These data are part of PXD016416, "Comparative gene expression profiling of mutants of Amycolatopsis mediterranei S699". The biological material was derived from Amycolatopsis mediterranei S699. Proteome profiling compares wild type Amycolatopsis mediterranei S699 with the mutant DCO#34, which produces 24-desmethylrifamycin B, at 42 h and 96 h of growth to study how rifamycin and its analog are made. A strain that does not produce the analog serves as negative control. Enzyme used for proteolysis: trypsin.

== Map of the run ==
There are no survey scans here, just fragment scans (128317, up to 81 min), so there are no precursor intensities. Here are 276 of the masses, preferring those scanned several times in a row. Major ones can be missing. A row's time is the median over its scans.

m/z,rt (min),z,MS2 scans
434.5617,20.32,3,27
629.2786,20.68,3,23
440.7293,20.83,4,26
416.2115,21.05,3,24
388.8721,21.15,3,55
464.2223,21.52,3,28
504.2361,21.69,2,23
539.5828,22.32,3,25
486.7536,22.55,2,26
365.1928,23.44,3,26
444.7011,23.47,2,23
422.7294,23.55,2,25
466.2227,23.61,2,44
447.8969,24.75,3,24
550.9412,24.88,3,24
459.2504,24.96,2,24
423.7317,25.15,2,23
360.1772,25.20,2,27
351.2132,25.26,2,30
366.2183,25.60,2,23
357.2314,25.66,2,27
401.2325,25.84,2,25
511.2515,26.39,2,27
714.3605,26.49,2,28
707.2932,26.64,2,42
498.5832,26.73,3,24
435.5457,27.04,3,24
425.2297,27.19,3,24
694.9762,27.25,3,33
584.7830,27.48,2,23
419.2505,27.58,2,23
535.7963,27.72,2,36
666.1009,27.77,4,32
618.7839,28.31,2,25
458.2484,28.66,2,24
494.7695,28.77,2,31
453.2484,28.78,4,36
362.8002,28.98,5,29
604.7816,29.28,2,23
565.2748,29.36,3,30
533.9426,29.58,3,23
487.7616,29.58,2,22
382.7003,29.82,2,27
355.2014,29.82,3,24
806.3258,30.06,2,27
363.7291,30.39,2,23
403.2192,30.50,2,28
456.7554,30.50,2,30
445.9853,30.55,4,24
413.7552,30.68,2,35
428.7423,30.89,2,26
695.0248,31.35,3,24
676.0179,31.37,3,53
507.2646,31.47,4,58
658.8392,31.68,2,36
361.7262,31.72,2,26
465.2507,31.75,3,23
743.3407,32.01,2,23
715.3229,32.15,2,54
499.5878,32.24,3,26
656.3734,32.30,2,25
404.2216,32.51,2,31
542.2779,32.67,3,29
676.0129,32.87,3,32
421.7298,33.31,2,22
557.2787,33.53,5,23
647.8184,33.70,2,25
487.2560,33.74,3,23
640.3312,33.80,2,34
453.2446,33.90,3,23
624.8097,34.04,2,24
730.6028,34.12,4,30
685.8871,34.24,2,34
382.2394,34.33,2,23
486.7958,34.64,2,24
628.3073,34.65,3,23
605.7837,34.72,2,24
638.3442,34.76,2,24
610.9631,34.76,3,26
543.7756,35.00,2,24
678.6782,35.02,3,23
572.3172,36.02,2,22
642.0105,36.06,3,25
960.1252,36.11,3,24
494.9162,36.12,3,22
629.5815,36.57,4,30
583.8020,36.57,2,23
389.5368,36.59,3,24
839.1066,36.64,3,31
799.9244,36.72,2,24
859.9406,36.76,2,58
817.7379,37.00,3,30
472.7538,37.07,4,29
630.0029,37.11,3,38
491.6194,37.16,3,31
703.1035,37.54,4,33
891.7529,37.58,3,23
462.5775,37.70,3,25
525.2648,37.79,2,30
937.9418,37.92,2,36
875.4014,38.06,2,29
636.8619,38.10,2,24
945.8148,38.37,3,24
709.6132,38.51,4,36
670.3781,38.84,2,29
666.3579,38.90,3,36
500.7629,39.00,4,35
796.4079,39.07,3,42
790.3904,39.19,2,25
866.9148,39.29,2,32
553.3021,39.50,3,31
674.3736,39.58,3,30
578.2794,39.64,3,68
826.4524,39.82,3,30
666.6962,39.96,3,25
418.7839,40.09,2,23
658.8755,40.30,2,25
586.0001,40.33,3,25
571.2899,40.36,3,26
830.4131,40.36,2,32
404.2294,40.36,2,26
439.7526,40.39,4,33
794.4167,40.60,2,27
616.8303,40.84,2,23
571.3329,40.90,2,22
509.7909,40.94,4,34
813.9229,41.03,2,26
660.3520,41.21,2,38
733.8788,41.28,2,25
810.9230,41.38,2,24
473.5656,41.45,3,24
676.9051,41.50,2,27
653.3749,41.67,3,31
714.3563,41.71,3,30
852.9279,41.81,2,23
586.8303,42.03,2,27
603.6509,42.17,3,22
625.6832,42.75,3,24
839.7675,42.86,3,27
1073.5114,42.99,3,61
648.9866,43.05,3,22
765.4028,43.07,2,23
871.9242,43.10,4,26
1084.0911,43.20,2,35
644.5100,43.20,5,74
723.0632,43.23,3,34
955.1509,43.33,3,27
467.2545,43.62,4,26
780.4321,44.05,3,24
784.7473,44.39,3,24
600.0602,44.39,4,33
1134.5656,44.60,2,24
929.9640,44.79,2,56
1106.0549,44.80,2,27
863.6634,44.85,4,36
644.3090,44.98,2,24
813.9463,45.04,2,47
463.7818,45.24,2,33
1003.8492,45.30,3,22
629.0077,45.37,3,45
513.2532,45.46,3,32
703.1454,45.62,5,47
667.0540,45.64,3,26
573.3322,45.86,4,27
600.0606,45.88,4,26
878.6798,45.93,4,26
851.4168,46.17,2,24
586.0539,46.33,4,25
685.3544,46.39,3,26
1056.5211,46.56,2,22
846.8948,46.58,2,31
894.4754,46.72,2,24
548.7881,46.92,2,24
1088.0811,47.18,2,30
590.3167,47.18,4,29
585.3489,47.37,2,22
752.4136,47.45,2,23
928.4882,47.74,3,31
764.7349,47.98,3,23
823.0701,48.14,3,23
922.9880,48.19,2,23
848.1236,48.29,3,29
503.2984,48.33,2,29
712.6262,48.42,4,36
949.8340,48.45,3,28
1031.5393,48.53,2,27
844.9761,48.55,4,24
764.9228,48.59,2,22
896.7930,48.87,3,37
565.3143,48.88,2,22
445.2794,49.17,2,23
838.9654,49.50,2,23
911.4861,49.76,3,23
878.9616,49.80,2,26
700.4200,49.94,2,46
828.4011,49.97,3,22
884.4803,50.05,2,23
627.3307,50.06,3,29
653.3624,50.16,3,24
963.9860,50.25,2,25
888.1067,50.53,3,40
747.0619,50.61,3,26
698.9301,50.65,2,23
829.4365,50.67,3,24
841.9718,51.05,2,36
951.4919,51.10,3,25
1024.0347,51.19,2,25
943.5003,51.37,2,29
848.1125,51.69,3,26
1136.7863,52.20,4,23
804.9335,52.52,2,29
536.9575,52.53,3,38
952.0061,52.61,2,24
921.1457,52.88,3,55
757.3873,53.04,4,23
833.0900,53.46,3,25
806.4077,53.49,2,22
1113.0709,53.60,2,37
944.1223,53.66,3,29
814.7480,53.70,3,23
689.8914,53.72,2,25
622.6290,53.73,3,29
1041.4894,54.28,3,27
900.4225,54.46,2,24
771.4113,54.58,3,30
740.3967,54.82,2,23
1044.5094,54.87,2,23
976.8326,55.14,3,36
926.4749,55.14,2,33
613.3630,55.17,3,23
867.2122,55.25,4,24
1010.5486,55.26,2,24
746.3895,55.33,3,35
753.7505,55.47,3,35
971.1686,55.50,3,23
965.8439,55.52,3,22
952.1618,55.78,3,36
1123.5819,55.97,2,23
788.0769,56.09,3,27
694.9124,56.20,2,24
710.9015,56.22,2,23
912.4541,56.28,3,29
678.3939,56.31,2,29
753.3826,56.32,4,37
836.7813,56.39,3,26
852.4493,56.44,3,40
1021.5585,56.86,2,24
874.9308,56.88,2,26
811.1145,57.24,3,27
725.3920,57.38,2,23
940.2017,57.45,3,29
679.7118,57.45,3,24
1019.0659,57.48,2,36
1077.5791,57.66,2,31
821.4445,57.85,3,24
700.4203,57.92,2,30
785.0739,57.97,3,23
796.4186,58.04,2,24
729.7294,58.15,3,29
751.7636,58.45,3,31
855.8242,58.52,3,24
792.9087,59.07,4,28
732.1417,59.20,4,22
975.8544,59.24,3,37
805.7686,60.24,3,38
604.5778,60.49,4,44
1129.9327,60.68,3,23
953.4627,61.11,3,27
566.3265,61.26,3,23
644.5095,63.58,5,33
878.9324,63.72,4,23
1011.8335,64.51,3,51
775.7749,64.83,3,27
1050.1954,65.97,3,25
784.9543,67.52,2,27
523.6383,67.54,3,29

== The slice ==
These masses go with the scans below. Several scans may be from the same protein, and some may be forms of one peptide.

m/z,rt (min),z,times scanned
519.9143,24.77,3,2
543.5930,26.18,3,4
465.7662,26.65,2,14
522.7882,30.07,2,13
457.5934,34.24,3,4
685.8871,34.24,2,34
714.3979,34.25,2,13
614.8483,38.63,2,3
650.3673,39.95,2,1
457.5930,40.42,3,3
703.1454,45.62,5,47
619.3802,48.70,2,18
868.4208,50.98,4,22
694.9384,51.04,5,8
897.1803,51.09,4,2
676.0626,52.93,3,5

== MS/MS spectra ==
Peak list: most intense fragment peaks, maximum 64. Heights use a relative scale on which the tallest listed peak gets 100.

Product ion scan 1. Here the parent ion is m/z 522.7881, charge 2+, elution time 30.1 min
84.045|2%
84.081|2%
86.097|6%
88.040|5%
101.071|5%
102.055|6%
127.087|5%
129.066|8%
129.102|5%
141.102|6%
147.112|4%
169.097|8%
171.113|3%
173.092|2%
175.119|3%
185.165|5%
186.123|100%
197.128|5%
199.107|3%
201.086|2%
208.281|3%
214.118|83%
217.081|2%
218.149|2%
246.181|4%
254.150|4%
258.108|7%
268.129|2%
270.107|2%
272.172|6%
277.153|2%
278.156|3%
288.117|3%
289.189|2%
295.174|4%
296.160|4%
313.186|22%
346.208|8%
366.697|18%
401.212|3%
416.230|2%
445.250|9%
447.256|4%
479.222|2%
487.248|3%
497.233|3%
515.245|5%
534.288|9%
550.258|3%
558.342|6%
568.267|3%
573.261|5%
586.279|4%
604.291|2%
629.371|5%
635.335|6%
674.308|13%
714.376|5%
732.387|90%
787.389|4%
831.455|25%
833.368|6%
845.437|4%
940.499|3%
Peak labels: immonium K-NH3 84.08, internal GA-CO 101.07, internal GA 129.07, y1-H2O 129.10, y1 147.11, internal PT-CO 171.11, a2 186.12, internal VP 197.13, internal PT 199.11, b2 214.12, y2 218.15, y3 289.19, b3-H2O 295.17, b3-NH3 296.16, b3 313.19, y4 346.21, y8^2 366.70, y9^2 416.23, y5 447.26, internal PTSTGA 515.25, y6 534.29, y7 635.34, y8-H2O 714.38, y8 732.39, y9 831.46
Hits:
- NVVPTSTGAAK (confidence 99%)
Source protein: Glyceraldehyde-3-phosphate dehydrogenase (RAM_14220, A0A9R0NVE4)

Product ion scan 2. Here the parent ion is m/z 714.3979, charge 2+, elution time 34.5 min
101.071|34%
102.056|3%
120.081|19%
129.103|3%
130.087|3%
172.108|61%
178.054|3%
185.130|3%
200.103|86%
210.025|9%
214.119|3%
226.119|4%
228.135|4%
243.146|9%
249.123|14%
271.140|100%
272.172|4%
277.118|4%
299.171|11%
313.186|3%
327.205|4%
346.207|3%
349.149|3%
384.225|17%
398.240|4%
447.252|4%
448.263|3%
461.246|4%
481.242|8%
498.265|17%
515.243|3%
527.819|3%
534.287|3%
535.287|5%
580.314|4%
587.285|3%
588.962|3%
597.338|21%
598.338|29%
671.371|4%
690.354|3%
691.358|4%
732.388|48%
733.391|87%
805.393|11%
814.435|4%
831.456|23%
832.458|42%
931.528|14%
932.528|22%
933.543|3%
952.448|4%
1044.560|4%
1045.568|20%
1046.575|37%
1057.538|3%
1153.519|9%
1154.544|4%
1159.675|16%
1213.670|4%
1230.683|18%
Relative to scan 1, the neutral mass is about 383.22 Da heavier. Recurring here: that scan's y4, y5, y6, y8 and y9. Moved by the same mass: scan 1's b2 to 597.34 (b6 here).
Peak labels: a1 101.07, y1-H2O 129.10, y1-NH3 130.09, a2 172.11, internal AL 185.13, b2 200.10, internal NV 214.12, internal LN 228.14, a3 243.15, b3 271.14, internal ALN 299.17, internal NVV 313.19, internal LNV 327.21, y4 346.21, b4 384.23, internal ALNV 398.24, y5 447.25, b5-NH3 481.24, b5 498.27, internal PTSTGA 515.24, y6 534.29, b6-NH3 580.31, b6 597.34, y8 732.39, y9-NH3 814.44, y9 831.46, y11 1044.56
Hits:
- (+57.02)-AAALNVVPTSTGAAK (confidence 70%)
Source protein: Glyceraldehyde-3-phosphate dehydrogenase (RAM_14220, A0A9R0NVE4), if the peptide is right

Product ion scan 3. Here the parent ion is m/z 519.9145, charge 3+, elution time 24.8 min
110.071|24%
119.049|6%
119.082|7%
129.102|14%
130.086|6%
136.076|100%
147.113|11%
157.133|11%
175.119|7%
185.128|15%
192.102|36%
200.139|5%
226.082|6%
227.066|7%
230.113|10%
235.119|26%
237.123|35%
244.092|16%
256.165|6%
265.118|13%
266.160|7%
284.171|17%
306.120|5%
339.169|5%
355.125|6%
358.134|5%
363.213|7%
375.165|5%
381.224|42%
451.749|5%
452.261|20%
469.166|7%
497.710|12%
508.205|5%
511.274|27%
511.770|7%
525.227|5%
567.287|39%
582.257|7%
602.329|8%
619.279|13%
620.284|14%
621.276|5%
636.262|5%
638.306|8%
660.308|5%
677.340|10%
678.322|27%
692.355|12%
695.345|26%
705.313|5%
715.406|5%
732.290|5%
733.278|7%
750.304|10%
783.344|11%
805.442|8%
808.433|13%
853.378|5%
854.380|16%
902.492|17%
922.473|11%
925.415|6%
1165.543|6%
Peak labels: immonium H 110.07, y1-H2O 129.10, y1-NH3 130.09, immonium Y 136.08, y1 147.11, internal TQ 230.11, internal PH 235.12, a2 237.12, internal QD 244.09, b2 265.12, y2-H2O 266.16, y2 284.17, y6-H2O^2 339.17, internal DQN 358.13, y3-H2O 363.21, b3-H2O 375.17, y3 381.22, y4 452.26, b4 508.21, y5 567.29, b5 636.26, y11-H2O^2 638.31, y6-H2O 677.34, y6-NH3 678.32, y6 695.35, b6-H2O 732.29, b6-NH3 733.28, b6 750.30, y7 808.43, y8 922.47
Hits:
- YTQDQNLQDAPHK (confidence 99%)
Source protein: Glyceraldehyde-3-phosphate dehydrogenase (RAM_14220, A0A9R0NVE4)

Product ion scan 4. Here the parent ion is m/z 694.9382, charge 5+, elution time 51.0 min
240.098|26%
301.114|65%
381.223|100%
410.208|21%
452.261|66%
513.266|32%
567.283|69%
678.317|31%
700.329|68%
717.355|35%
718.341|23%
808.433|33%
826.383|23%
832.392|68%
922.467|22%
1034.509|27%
Relative to scan 3, the neutral mass is about 1912.93 Da heavier. Recurring here: that scan's y3, y4, y5, y7 and y8.
Peak labels: internal NDA 301.11, y3 381.22, y4 452.26, b5 513.27, y5 567.28, y6-NH3 678.32, b7-NH3 700.33, b7 717.36, y7 808.43, y8 922.47
Hits:
- VLNDAFGIEQGLM(+15.99)TTVHAYTQDQNLQDAPHK (confidence 60%)
Source protein: Glyceraldehyde-3-phosphate dehydrogenase (RAM_14220, A0A9R0NVE4), if the peptide is right

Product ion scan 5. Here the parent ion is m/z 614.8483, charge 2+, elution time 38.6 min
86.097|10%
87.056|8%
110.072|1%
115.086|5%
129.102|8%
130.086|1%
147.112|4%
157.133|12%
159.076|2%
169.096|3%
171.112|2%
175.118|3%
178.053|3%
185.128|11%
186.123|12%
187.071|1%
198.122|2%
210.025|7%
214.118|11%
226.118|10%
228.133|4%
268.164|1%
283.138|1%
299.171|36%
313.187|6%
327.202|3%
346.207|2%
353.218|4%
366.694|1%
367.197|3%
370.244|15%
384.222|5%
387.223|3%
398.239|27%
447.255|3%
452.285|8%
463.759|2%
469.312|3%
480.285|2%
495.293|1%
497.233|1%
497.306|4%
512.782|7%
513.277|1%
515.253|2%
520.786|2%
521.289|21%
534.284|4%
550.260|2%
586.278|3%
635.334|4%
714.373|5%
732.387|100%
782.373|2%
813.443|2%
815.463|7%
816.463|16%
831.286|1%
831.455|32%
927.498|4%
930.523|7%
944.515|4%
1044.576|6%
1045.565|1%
Compared with scan 1, this peptide measures about 184.12 Da heavier. The peaks in common include scan 1's y1, y4, y5, y6, y7, y8, y8^2 and y9. Shifted by that mass: scan 1's b2 to 398.24 (b4 here), b3 to 497.31 (b5 here).
Peak labels: immonium L/I 86.10, immonium N 87.06, y1-H2O 129.10, y1-NH3 130.09, y1 147.11, a2 157.13, internal TG 159.08, b2 185.13, internal NV-CO 186.12, internal NV 214.12, internal LN 228.13, b3 299.17, internal NVV 313.19, internal LNV 327.20, y4 346.21, y8^2 366.69, a4 370.24, b4 398.24, y5 447.26, a5 469.31, b5-NH3 480.29, b5 497.31, y6 534.28, y7 635.33, y8-H2O 714.37, y8 732.39, y9-H2O 813.44, y9 831.46, y10 930.52
Hits:
- ALNVVPTSTGAAK (confidence 99%)
Source protein: Glyceraldehyde-3-phosphate dehydrogenase (RAM_14220, A0A9R0NVE4)

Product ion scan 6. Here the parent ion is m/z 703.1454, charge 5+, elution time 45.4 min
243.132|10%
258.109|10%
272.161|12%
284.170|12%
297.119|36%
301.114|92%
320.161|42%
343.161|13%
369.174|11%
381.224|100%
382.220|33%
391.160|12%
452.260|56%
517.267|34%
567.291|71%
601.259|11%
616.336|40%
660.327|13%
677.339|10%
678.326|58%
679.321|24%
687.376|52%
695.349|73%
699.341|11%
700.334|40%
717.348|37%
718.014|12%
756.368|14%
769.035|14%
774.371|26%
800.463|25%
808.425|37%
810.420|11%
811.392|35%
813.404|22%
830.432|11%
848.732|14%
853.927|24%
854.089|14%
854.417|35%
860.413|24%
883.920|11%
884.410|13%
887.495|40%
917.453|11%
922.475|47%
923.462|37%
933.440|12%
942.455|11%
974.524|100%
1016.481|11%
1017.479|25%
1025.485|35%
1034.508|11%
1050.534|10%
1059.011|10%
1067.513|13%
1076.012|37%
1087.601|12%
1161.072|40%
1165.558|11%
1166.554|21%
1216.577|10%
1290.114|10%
Peak labels: y2 284.17, internal NDA 301.11, internal LND 343.16, y3 381.22, internal DAFG 391.16, y4 452.26, y9-NH3^2 517.27, y5 567.29, b6 660.33, y6-H2O 677.34, y6-NH3 678.33, y6 695.35, b7-H2O 699.34, b7-NH3 700.33, b7 717.35, y7 808.43, b8-NH3 813.40, b8 830.43, y8 922.48, b17^2 942.46, y9 1050.53, y10 1165.56
Hits:
- VLNDAFGIEQGLMTTVH(+57.02)AYTQDQNLQDAPHK (confidence 10%)
- (+57.02)-VLNDAFGIEQGLMTTVHAYTQDQNLQDAPHK (confidence 10%)
- VLNDAFGIE(+57.02)QGLMTTVHAYTQDQNLQDAPHK (confidence 5%)
The site of the modification is ambiguous.
Source protein: Glyceraldehyde-3-phosphate dehydrogenase (RAM_14220, A0A9R0NVE4), if the peptide is right

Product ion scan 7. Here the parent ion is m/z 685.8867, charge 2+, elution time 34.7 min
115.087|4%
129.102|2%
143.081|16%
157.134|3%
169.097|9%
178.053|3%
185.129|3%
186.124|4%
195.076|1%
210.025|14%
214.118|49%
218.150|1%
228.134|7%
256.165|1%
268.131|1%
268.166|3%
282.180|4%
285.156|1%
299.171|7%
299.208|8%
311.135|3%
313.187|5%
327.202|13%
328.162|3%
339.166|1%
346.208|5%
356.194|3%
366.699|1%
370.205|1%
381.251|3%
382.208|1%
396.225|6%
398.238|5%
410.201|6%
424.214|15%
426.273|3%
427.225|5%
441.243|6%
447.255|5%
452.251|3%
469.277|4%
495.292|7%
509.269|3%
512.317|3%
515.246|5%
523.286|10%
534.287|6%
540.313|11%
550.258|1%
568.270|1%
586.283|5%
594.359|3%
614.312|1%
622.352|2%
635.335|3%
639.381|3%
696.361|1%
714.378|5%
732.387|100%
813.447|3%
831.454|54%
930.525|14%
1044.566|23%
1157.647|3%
Compared with scan 5, this peptide measures about 142.08 Da heavier. Shared peaks include that scan's y4, y5, y6, y7, y8, y8^2, y9 and y10. Moved by the same mass: that scan's b2 to 327.20 (b4 here), b3 to 441.24 (b5 here), b4 to 540.31 (b6 here), b5 to 639.38 (b7 here).
Peak labels: a2 115.09, y1-H2O 129.10, b2 143.08, internal AL-CO 157.13, internal AL 185.13, a3 186.12, b3 214.12, y2 218.15, internal LN 228.13, internal AAL 256.17, internal ALN 299.17, a4 299.21, internal NVV 313.19, b4 327.20, y4 346.21, y8^2 366.70, internal ALNV 398.24, b5-NH3 424.21, internal LNVV 426.27, b5 441.24, y5 447.26, a6 512.32, internal PTSTGA 515.25, b6-NH3 523.29, y6 534.29, b6 540.31, b7-NH3 622.35, y7 635.34, b7 639.38, y8-H2O 714.38, y8 732.39, y9-H2O 813.45, y9 831.45, y10 930.53, y11 1044.57, y12 1157.65
Hits:
- AAALNVVPTSTGAAK (confidence 99%)
Source protein: Glyceraldehyde-3-phosphate dehydrogenase (RAM_14220, A0A9R0NVE4)

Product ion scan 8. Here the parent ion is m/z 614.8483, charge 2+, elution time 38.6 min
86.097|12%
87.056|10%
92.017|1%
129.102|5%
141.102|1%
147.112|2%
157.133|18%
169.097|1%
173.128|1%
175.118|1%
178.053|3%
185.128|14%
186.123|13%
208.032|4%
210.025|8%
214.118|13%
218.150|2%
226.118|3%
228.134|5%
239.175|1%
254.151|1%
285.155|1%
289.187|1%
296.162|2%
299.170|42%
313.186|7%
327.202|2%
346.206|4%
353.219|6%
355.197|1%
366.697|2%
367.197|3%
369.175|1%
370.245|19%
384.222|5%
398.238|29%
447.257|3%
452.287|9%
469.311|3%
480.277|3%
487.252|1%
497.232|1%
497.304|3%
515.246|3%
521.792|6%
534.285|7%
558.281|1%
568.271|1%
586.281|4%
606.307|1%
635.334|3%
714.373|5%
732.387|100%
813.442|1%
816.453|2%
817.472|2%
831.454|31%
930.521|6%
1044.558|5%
Same precursor as scan 5 and at about the same time. Shared peaks include scan 5's y4, y5, y6, y7, y8, y8^2, y9 and y10.
Peak labels: immonium L/I 86.10, immonium N 87.06, y1-H2O 129.10, y1 147.11, a2 157.13, b2 185.13, internal NV-CO 186.12, internal NV 214.12, y2 218.15, internal LN 228.13, y3 289.19, b3 299.17, internal NVV 313.19, internal LNV 327.20, y4 346.21, y8^2 366.70, a4 370.25, b4 398.24, y5 447.26, a5 469.31, b5-NH3 480.28, b5 497.30, internal PTSTGA 515.25, y6 534.29, y7 635.33, y8-H2O 714.37, y8 732.39, y9-H2O 813.44, y9 831.45, y10 930.52, y11 1044.56
Hits:
- ALNVVPTSTGAAK (confidence 99%)
Source protein: Glyceraldehyde-3-phosphate dehydrogenase (RAM_14220, A0A9R0NVE4)

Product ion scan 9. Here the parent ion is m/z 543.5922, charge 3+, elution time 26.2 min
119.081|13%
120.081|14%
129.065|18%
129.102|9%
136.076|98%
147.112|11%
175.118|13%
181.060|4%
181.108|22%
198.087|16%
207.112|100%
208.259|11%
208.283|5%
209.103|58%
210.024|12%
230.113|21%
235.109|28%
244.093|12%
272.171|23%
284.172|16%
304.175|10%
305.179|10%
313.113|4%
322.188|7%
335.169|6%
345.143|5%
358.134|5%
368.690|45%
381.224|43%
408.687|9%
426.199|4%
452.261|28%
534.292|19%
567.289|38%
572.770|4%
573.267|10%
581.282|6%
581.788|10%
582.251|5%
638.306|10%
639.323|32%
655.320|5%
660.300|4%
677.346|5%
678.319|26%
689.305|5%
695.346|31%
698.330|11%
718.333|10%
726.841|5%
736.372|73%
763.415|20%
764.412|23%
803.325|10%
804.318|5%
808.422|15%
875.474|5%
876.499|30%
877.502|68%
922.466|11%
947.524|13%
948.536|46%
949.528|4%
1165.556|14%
Compared with scan 3, the neutral mass is about 71.03 Da heavier. Shared peaks include that scan's y1, y2, y3, y4, y5, y6, y7 and y8.
Peak labels: y1-H2O 129.10, immonium Y 136.08, y1 147.11, a2 207.11, b2 235.11, y2 284.17, internal DQN 358.13, y3 381.22, y4 452.26, y5 567.29, y11-H2O^2 638.31, y6-NH3 678.32, y6 695.35, b7-H2O 803.33, b7-NH3 804.32, y7 808.42, y8 922.47, y10 1165.56
Hits:
- AYTQDQNLQDAPHK (confidence 99%)
Source protein: Glyceraldehyde-3-phosphate dehydrogenase (RAM_14220, A0A9R0NVE4)

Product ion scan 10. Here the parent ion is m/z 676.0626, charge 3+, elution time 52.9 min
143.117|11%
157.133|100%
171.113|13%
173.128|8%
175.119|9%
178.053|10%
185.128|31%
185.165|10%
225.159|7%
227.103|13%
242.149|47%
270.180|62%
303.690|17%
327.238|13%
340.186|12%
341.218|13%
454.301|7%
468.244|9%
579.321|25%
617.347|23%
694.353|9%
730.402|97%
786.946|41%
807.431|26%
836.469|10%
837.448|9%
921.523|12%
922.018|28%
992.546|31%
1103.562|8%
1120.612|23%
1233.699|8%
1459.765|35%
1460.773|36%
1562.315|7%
Peak labels: internal IG-CO 143.12, a2 157.13, internal IG 171.11, y1 175.12, b2 185.13, internal PE 227.10, b3 242.15, internal GLV 270.18, internal LPE 340.19, b5 454.30, internal PELQ 468.24, y5 579.32, y11^2 617.35, y6 694.35, y13^2 730.40, y14^2 786.95, y7 807.43, y15^2 836.47, y17^2 921.52, y9 992.55, y10 1120.61, y11 1233.70, y13 1459.77, y13 13C 1460.77
Hits:
- AIGLVLPELQGKLDGYALR (confidence 99%)
Source protein: Glyceraldehyde-3-phosphate dehydrogenase (RAM_14220, A0A9R0NVE4)

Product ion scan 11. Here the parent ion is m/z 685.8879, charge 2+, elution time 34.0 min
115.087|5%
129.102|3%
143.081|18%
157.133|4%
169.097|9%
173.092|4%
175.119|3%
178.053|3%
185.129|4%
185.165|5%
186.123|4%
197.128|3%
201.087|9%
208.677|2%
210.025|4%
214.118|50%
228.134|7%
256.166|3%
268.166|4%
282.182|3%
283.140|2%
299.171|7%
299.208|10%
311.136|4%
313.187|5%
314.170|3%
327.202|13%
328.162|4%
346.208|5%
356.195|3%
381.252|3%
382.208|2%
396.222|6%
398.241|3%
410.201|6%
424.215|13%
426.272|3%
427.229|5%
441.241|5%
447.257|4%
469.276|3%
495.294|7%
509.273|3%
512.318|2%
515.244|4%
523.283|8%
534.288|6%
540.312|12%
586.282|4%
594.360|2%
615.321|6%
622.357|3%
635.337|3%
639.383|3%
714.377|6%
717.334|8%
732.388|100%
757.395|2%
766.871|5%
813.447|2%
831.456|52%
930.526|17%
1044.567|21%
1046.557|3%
The same precursor as scan 7. Recurring here: scan 7's y4, y5, y6, y7, y8, y9, y10 and y11.
Peak labels: a2 115.09, y1-H2O 129.10, b2 143.08, internal AL-CO 157.13, internal AL 185.13, a3 186.12, internal VP 197.13, b3 214.12, internal LN 228.13, internal AAL 256.17, internal ALN 299.17, a4 299.21, internal NVV 313.19, b4 327.20, y4 346.21, internal ALNV 398.24, b5-NH3 424.22, internal LNVV 426.27, b5 441.24, y5 447.26, a6 512.32, internal PTSTGA 515.24, b6-NH3 523.28, y6 534.29, b6 540.31, b7-NH3 622.36, y7 635.34, b7 639.38, y8-H2O 714.38, y8 732.39, y9-H2O 813.45, y9 831.46, y10 930.53, y11 1044.57
Hits:
- AAALNVVPTSTGAAK (confidence 99%)
Source protein: Glyceraldehyde-3-phosphate dehydrogenase (RAM_14220, A0A9R0NVE4)

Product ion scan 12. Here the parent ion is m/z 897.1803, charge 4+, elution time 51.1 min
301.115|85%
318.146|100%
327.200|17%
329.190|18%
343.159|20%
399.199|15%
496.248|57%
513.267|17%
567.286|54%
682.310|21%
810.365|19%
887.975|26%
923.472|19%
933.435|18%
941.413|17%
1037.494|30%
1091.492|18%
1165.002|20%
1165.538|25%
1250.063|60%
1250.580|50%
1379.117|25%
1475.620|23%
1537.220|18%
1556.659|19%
Peak labels: internal NDA 301.12, internal GLM(+15.99) 318.15, b3 327.20, internal LND 343.16, y3 399.20, y4 496.25, b5 513.27, y5 567.29, y6 682.31, y7 810.37, y8 923.47, y9 1037.49, y19^2 1091.49, y20^2 1165.00, y10 1165.54, y22^2 1250.06, y27^2 1537.22
Hits:
- VLNDAFGIEQGLM(+15.99)TTVHAYTQDQNLQDAPHKD (confidence 90%)
Source protein: Glyceraldehyde-3-phosphate dehydrogenase (RAM_14220, A0A9R0NVE4)

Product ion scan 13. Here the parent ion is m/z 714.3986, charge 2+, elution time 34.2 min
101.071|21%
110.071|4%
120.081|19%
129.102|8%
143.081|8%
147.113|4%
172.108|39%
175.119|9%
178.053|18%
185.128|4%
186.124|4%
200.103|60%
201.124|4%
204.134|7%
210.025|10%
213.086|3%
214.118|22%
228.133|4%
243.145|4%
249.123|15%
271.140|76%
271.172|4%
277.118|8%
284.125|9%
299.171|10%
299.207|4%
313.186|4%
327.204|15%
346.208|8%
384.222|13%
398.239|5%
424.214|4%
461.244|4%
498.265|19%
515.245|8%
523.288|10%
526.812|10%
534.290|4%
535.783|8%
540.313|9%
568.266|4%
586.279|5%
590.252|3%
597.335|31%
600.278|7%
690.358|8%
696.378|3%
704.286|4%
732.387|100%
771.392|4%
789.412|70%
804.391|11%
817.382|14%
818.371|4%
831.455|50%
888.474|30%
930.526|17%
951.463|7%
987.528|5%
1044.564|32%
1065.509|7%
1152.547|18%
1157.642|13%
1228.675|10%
Against scan 11, this peptide measures about 57.02 Da heavier. Shared peaks include scan 11's y4, y6, y8, y9, y10 and y11. Moved by the same mass: scan 11's b2 to 200.10, b3 to 271.14, b4 to 384.22, b5 to 498.27, b6 to 597.34.
Peak labels: a1 101.07, y1-H2O 129.10, internal AA 143.08, y1 147.11, a2 172.11, internal AL 185.13, internal NV-CO 186.12, b2 200.10, y2-NH3 201.12, internal NV 214.12, internal LN 228.13, a3 243.15, b3 271.14, internal ALN 299.17, internal NVV 313.19, internal LNV 327.20, y4 346.21, b4 384.22, internal ALNV 398.24, b5 498.27, internal PTSTGA 515.25, y6 534.29, b6 597.34, y8 732.39, y9 831.46, y10 930.53, y11 1044.56, y12 1157.64, y13 1228.68
Hits:
- (+57.02)-AAALNVVPTSTGAAK (confidence 75%)
Source protein: Glyceraldehyde-3-phosphate dehydrogenase (RAM_14220, A0A9R0NVE4), if the peptide is right

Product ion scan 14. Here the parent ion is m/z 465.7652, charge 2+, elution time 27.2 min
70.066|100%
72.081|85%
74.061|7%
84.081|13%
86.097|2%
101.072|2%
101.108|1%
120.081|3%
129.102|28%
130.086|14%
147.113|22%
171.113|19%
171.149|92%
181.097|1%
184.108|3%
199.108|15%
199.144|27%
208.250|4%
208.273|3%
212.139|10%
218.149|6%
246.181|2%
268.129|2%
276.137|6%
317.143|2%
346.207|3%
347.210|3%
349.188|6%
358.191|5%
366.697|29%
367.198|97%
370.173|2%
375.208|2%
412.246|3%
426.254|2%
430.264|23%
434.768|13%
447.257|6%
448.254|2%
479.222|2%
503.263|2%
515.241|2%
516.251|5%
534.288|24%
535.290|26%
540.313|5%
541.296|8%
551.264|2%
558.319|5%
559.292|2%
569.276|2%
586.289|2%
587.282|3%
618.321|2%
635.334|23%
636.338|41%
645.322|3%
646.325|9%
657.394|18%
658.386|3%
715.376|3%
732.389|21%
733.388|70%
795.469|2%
Compared with scan 1, the neutral mass is about 114.05 Da lighter. Recurring here: scan 1's y1, y2, y4, y5, y6, y7, y8 and y8^2. Moved by the same mass: that scan's b3 to 199.14 (b2 here).
Peak labels: immonium P 70.07, immonium V 72.08, immonium T 74.06, immonium K-NH3 84.08, immonium K 101.11, y1-H2O 129.10, y1-NH3 130.09, y1 147.11, internal PT-CO 171.11, a2 171.15, internal PT-H2O 181.10, internal PT 199.11, b2 199.14, y2 218.15, internal STGA 317.14, y4 346.21, y8^2 366.70, y5 447.26, internal PTSTGA 515.24, y6 534.29, y7 635.33, y8 732.39
Hits:
- VVPTSTGAAK (confidence 99%)
Source protein: Glyceraldehyde-3-phosphate dehydrogenase (RAM_14220, A0A9R0NVE4)

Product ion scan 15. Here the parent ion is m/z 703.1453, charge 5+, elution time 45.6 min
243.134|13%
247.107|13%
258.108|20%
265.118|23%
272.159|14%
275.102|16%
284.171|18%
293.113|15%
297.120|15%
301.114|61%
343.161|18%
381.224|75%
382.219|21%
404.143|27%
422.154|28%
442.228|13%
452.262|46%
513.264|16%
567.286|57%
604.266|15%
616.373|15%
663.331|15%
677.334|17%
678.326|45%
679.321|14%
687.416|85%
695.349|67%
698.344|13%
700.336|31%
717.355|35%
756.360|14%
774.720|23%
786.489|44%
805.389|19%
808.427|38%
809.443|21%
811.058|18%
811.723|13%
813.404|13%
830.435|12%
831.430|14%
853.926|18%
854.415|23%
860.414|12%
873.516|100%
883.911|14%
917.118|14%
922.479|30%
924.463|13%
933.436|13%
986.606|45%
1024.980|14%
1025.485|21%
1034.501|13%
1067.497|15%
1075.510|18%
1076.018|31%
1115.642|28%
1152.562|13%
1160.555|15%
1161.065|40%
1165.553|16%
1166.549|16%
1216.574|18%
Peak labels: none made
Hits: unknown

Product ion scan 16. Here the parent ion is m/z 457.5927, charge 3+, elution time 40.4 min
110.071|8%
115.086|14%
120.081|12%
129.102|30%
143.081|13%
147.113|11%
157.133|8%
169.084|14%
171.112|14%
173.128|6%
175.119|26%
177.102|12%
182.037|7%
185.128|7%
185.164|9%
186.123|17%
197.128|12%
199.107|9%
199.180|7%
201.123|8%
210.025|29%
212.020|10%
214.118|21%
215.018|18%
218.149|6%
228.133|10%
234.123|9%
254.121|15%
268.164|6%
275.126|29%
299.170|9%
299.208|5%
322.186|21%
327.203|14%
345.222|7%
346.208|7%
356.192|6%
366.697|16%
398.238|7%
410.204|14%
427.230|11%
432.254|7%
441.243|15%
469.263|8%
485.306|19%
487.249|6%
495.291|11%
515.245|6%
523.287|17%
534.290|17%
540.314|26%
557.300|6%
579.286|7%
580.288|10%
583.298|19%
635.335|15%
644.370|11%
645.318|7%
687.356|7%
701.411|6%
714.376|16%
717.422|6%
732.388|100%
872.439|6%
Same neutral mass as scan 7, at another charge, but 6 min later. Shared peaks include scan 7's b5, b6, y2, y4, y6, y7, y8 and y8^2.
Peak labels: a2 115.09, y1-H2O 129.10, b2 143.08, y1 147.11, a3 186.12, y2-NH3 201.12, b3 214.12, y2 218.15, internal ALN 299.17, a4 299.21, b4 327.20, y4 346.21, y8^2 366.70, internal ALNV 398.24, b5 441.24, internal PTSTGA 515.25, b6-NH3 523.29, y6 534.29, b6 540.31, y7 635.34, y8-H2O 714.38, y8 732.39
Hits:
- AAALNVVPTSTGAAK (confidence 99%)
Source protein: Glyceraldehyde-3-phosphate dehydrogenase (RAM_14220, A0A9R0NVE4)

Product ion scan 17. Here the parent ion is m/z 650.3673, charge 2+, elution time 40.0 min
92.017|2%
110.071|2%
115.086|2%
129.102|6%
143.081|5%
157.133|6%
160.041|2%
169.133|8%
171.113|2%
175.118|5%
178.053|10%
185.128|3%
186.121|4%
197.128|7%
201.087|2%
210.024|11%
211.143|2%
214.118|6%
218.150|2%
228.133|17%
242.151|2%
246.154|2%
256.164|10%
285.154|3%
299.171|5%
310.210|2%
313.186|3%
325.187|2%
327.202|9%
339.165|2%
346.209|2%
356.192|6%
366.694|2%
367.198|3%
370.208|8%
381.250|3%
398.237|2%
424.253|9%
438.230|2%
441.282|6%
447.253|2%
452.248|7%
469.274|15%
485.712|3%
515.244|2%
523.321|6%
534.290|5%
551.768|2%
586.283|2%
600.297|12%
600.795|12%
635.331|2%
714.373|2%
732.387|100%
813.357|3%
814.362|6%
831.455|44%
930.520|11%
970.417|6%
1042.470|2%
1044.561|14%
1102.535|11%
Relative to scan 16, the neutral mass is about 71.04 Da lighter. Shared peaks include that scan's b2, y2, y4, y6, y7, y8 and y8^2. Moved by the same mass: scan 16's b4 to 256.16 (b3 here), b5 to 370.21 (b4 here), b6 to 469.27 (b5 here).
Peak labels: a2 115.09, y1-H2O 129.10, b2 143.08, internal AL-CO 157.13, internal VP-CO 169.13, internal AL 185.13, internal NV-CO 186.12, internal VP 197.13, internal NV 214.12, y2 218.15, internal LN 228.13, b3 256.16, internal ALN 299.17, internal NVV 313.19, internal LNV 327.20, y4 346.21, y8^2 366.69, b4 370.21, internal ALNV 398.24, a5 441.28, y5 447.25, b5-NH3 452.25, b5 469.27, internal PTSTGA 515.24, y6 534.29, y7 635.33, y8-H2O 714.37, y8 732.39, y9 831.46, y10 930.52, y11 1044.56
Hits:
- AALNVVPTSTGAAK (confidence 99%)
Source protein: Glyceraldehyde-3-phosphate dehydrogenase (RAM_14220, A0A9R0NVE4)

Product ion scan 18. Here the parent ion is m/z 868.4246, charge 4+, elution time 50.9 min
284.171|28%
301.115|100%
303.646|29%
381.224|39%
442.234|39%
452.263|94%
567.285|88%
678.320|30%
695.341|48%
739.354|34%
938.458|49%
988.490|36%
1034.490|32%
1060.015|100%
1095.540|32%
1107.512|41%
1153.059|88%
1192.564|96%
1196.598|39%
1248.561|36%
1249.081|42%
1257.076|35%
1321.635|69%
Relative to scan 12, the neutral mass is about 115.02 Da lighter. Moved by the same mass: that scan's y3 to 284.17 (y2 here), y4 to 381.22 (y3 here), y5 to 452.26 (y4 here), y6 to 567.29 (y5 here), y7 to 695.34 (y6 here).
Peak labels: y2 284.17, internal NDA 301.12, y3 381.22, b4 442.23, y4 452.26, y5 567.29, y6-NH3 678.32, y6 695.34, y19^2 1107.51, y21^2 1192.56
Hits:
- VLNDAFGIEQGLM(+15.99)TTVHAYTQDQNLQDAPHK (confidence 90%)
Source protein: Glyceraldehyde-3-phosphate dehydrogenase (RAM_14220, A0A9R0NVE4)

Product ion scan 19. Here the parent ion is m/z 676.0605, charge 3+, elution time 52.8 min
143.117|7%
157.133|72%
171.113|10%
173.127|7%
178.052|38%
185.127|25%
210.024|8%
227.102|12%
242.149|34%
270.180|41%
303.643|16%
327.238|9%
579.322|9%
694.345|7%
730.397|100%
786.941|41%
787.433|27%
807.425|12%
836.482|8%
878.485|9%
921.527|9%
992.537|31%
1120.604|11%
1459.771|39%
Same precursor as scan 10 and at about the same time. Recurring here: scan 10's y7, y9, y10, y13, y13^2, y14^2, y15^2 and y17^2.
Peak labels: internal IG-CO 143.12, a2 157.13, internal IG 171.11, b2 185.13, internal PE 227.10, b3 242.15, internal GLV 270.18, y5 579.32, y6 694.35, y13^2 730.40, y14^2 786.94, y7 807.43, y15^2 836.48, y17^2 921.53, y9 992.54, y10 1120.60, y13 1459.77
Hits:
- AIGLVLPELQGKLDGYALR (confidence 99%)
Source protein: Glyceraldehyde-3-phosphate dehydrogenase (RAM_14220, A0A9R0NVE4)

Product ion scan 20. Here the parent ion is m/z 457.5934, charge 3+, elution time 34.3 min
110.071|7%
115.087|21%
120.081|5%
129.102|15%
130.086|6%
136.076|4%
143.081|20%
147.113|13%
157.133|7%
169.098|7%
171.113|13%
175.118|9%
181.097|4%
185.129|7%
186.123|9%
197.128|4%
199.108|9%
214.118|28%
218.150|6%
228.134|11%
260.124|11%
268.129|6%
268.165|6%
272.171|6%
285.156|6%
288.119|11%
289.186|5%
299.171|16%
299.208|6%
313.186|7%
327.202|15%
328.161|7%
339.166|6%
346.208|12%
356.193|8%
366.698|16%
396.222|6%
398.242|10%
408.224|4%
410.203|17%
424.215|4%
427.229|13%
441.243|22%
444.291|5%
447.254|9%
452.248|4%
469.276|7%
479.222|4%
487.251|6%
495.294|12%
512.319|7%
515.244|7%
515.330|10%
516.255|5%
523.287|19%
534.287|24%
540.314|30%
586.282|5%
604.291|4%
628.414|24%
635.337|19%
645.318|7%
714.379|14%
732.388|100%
The same neutral mass as scan 7, at another charge and at about the same time. Recurring here: that scan's b6, y2, y4, y5, y6, y7, y8 and y8^2.
Peak labels: a2 115.09, y1-H2O 129.10, y1-NH3 130.09, b2 143.08, y1 147.11, internal AL-CO 157.13, internal PT-CO 171.11, internal PT-H2O 181.10, internal AL 185.13, a3 186.12, internal VP 197.13, internal PT 199.11, b3 214.12, y2 218.15, internal LN 228.13, y3 289.19, internal ALN 299.17, a4 299.21, internal NVV 313.19, b4 327.20, y4 346.21, y8^2 366.70, internal ALNV 398.24, b5-NH3 424.22, b5 441.24, y5 447.25, a6 512.32, internal PTSTGA 515.24, b6-NH3 523.29, y6 534.29, b6 540.31, y7 635.34, y8-H2O 714.38, y8 732.39
Hits:
- AAALNVVPTSTGAAK (confidence 99%)
Source protein: Glyceraldehyde-3-phosphate dehydrogenase (RAM_14220, A0A9R0NVE4)

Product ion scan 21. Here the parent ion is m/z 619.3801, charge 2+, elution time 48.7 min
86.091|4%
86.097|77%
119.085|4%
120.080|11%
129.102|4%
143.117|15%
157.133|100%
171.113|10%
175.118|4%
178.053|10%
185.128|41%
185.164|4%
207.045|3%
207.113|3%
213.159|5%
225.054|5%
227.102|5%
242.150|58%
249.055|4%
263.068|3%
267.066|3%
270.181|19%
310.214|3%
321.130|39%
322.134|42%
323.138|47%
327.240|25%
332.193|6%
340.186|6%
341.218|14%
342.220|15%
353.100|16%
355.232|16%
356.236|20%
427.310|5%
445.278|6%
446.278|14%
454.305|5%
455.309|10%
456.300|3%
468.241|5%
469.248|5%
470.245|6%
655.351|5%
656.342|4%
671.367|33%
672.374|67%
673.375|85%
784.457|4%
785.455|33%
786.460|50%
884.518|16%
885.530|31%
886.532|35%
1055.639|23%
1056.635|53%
Compared with scan 19, this peptide measures about 788.41 Da lighter. Recurring here: scan 19's b2 and b3. Shifted by that mass: scan 19's y10 to 332.19 (y3 here), y13 to 671.37 (y6 here).
Peak labels: immonium L/I 86.10, y1-H2O 129.10, a2 157.13, b2 185.13, b3 242.15, internal GLV 270.18, internal VLP 310.21, a4 327.24, y3 332.19, internal LPE 340.19, b4 355.23, y4 445.28, b5 454.31, y6 671.37, y7 784.46
Hits:
- AIGLVLPELQGK (confidence 99%)
Source protein: Glyceraldehyde-3-phosphate dehydrogenase (RAM_14220, A0A9R0NVE4)

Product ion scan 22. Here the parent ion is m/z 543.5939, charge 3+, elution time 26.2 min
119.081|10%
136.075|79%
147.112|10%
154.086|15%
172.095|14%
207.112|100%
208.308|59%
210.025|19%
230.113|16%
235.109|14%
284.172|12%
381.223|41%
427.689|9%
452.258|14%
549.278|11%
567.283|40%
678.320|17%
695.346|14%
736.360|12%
Same precursor as scan 9 and at about the same time. Recurring here: that scan's b2, y1, y2, y3, y4, y5 and y6.
Peak labels: immonium Y 136.08, y1 147.11, a2 207.11, internal TQ 230.11, b2 235.11, y2 284.17, y3 381.22, y4 452.26, y5-H2O 549.28, y5 567.28, y6-NH3 678.32, y6 695.35
Hits:
- AYTQDQNLQDAPHK (confidence 99%)
Source protein: Glyceraldehyde-3-phosphate dehydrogenase (RAM_14220, A0A9R0NVE4)

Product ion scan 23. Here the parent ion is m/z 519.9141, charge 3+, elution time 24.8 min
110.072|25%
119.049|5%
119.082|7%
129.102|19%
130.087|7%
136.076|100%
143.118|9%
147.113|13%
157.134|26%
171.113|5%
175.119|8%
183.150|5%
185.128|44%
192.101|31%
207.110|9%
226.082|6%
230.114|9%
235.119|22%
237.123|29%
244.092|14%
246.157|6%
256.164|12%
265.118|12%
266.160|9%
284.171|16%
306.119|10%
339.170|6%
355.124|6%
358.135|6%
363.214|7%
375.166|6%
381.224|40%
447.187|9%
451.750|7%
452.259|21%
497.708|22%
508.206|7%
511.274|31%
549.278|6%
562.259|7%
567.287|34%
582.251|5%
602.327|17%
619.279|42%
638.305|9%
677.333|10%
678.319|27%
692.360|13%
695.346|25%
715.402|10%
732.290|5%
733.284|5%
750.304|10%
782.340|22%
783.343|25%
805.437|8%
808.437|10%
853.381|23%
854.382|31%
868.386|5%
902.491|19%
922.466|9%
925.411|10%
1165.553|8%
Same precursor as scan 3 and at about the same time. Recurring here: scan 3's y1, y2, y3, y4, y5, y6, y7 and y8.
Peak labels: immonium H 110.07, y1-H2O 129.10, y1-NH3 130.09, immonium Y 136.08, y1 147.11, internal TQ 230.11, internal PH 235.12, a2 237.12, internal QD 244.09, b2 265.12, y2-H2O 266.16, y2 284.17, y6-H2O^2 339.17, internal DQN 358.14, y3-H2O 363.21, b3-H2O 375.17, y3 381.22, y4 452.26, b4 508.21, y5-H2O 549.28, y5 567.29, y11-H2O^2 638.31, y6-H2O 677.33, y6-NH3 678.32, y6 695.35, b6-H2O 732.29, b6-NH3 733.28, b6 750.30, y7 808.44, y8 922.47, y10 1165.55
Hits:
- YTQDQNLQDAPHK (confidence 99%)
Source protein: Glyceraldehyde-3-phosphate dehydrogenase (RAM_14220, A0A9R0NVE4)

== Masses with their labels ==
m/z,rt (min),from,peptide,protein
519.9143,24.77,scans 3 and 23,YTQDQNLQDAPHK,Glyceraldehyde-3-phosphate dehydrogenase (A0A9R0NVE4)
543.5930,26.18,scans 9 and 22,AYTQDQNLQDAPHK,Glyceraldehyde-3-phosphate dehydrogenase (A0A9R0NVE4)
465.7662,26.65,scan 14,VVPTSTGAAK,Glyceraldehyde-3-phosphate dehydrogenase (A0A9R0NVE4)
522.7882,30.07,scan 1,NVVPTSTGAAK,Glyceraldehyde-3-phosphate dehydrogenase (A0A9R0NVE4)
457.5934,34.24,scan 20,AAALNVVPTSTGAAK,Glyceraldehyde-3-phosphate dehydrogenase (A0A9R0NVE4)
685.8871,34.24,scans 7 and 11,AAALNVVPTSTGAAK,Glyceraldehyde-3-phosphate dehydrogenase (A0A9R0NVE4)
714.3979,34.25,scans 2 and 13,(+57.02)-AAALNVVPTSTGAAK (uncertain),"Glyceraldehyde-3-phosphate dehydrogenase (A0A9R0NVE4), if the peptide is right"
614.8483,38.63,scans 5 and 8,ALNVVPTSTGAAK,Glyceraldehyde-3-phosphate dehydrogenase (A0A9R0NVE4)
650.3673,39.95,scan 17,AALNVVPTSTGAAK,Glyceraldehyde-3-phosphate dehydrogenase (A0A9R0NVE4)
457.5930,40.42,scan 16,AAALNVVPTSTGAAK,Glyceraldehyde-3-phosphate dehydrogenase (A0A9R0NVE4)
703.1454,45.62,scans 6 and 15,VLNDAFGIEQGLMTTVH(+57.02)AYTQDQNLQDAPHK (only a guess),"Glyceraldehyde-3-phosphate dehydrogenase (A0A9R0NVE4), if the peptide is right"
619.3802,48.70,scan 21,AIGLVLPELQGK,Glyceraldehyde-3-phosphate dehydrogenase (A0A9R0NVE4)
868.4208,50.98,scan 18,VLNDAFGIEQGLM(+15.99)TTVHAYTQDQNLQDAPHK,Glyceraldehyde-3-phosphate dehydrogenase (A0A9R0NVE4)
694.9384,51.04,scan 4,VLNDAFGIEQGLM(+15.99)TTVHAYTQDQNLQDAPHK (uncertain),"Glyceraldehyde-3-phosphate dehydrogenase (A0A9R0NVE4), if the peptide is right"
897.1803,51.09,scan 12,VLNDAFGIEQGLM(+15.99)TTVHAYTQDQNLQDAPHKD,Glyceraldehyde-3-phosphate dehydrogenase (A0A9R0NVE4)
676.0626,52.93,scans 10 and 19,AIGLVLPELQGKLDGYALR,Glyceraldehyde-3-phosphate dehydrogenase (A0A9R0NVE4)

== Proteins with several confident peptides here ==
- Scans 1, 3, 5, 7, 8, 9, 10, 11, 12, 14, 16, 17, 18, 19, 20, 21, 22 and 23: 11 peptides of Glyceraldehyde-3-phosphate dehydrogenase (RAM_14220, A0A9R0NVE4). These scans cover residues 163-194 and 200-233 of its 334 residues. Scans 2, 4, 6 and 13 may belong here too.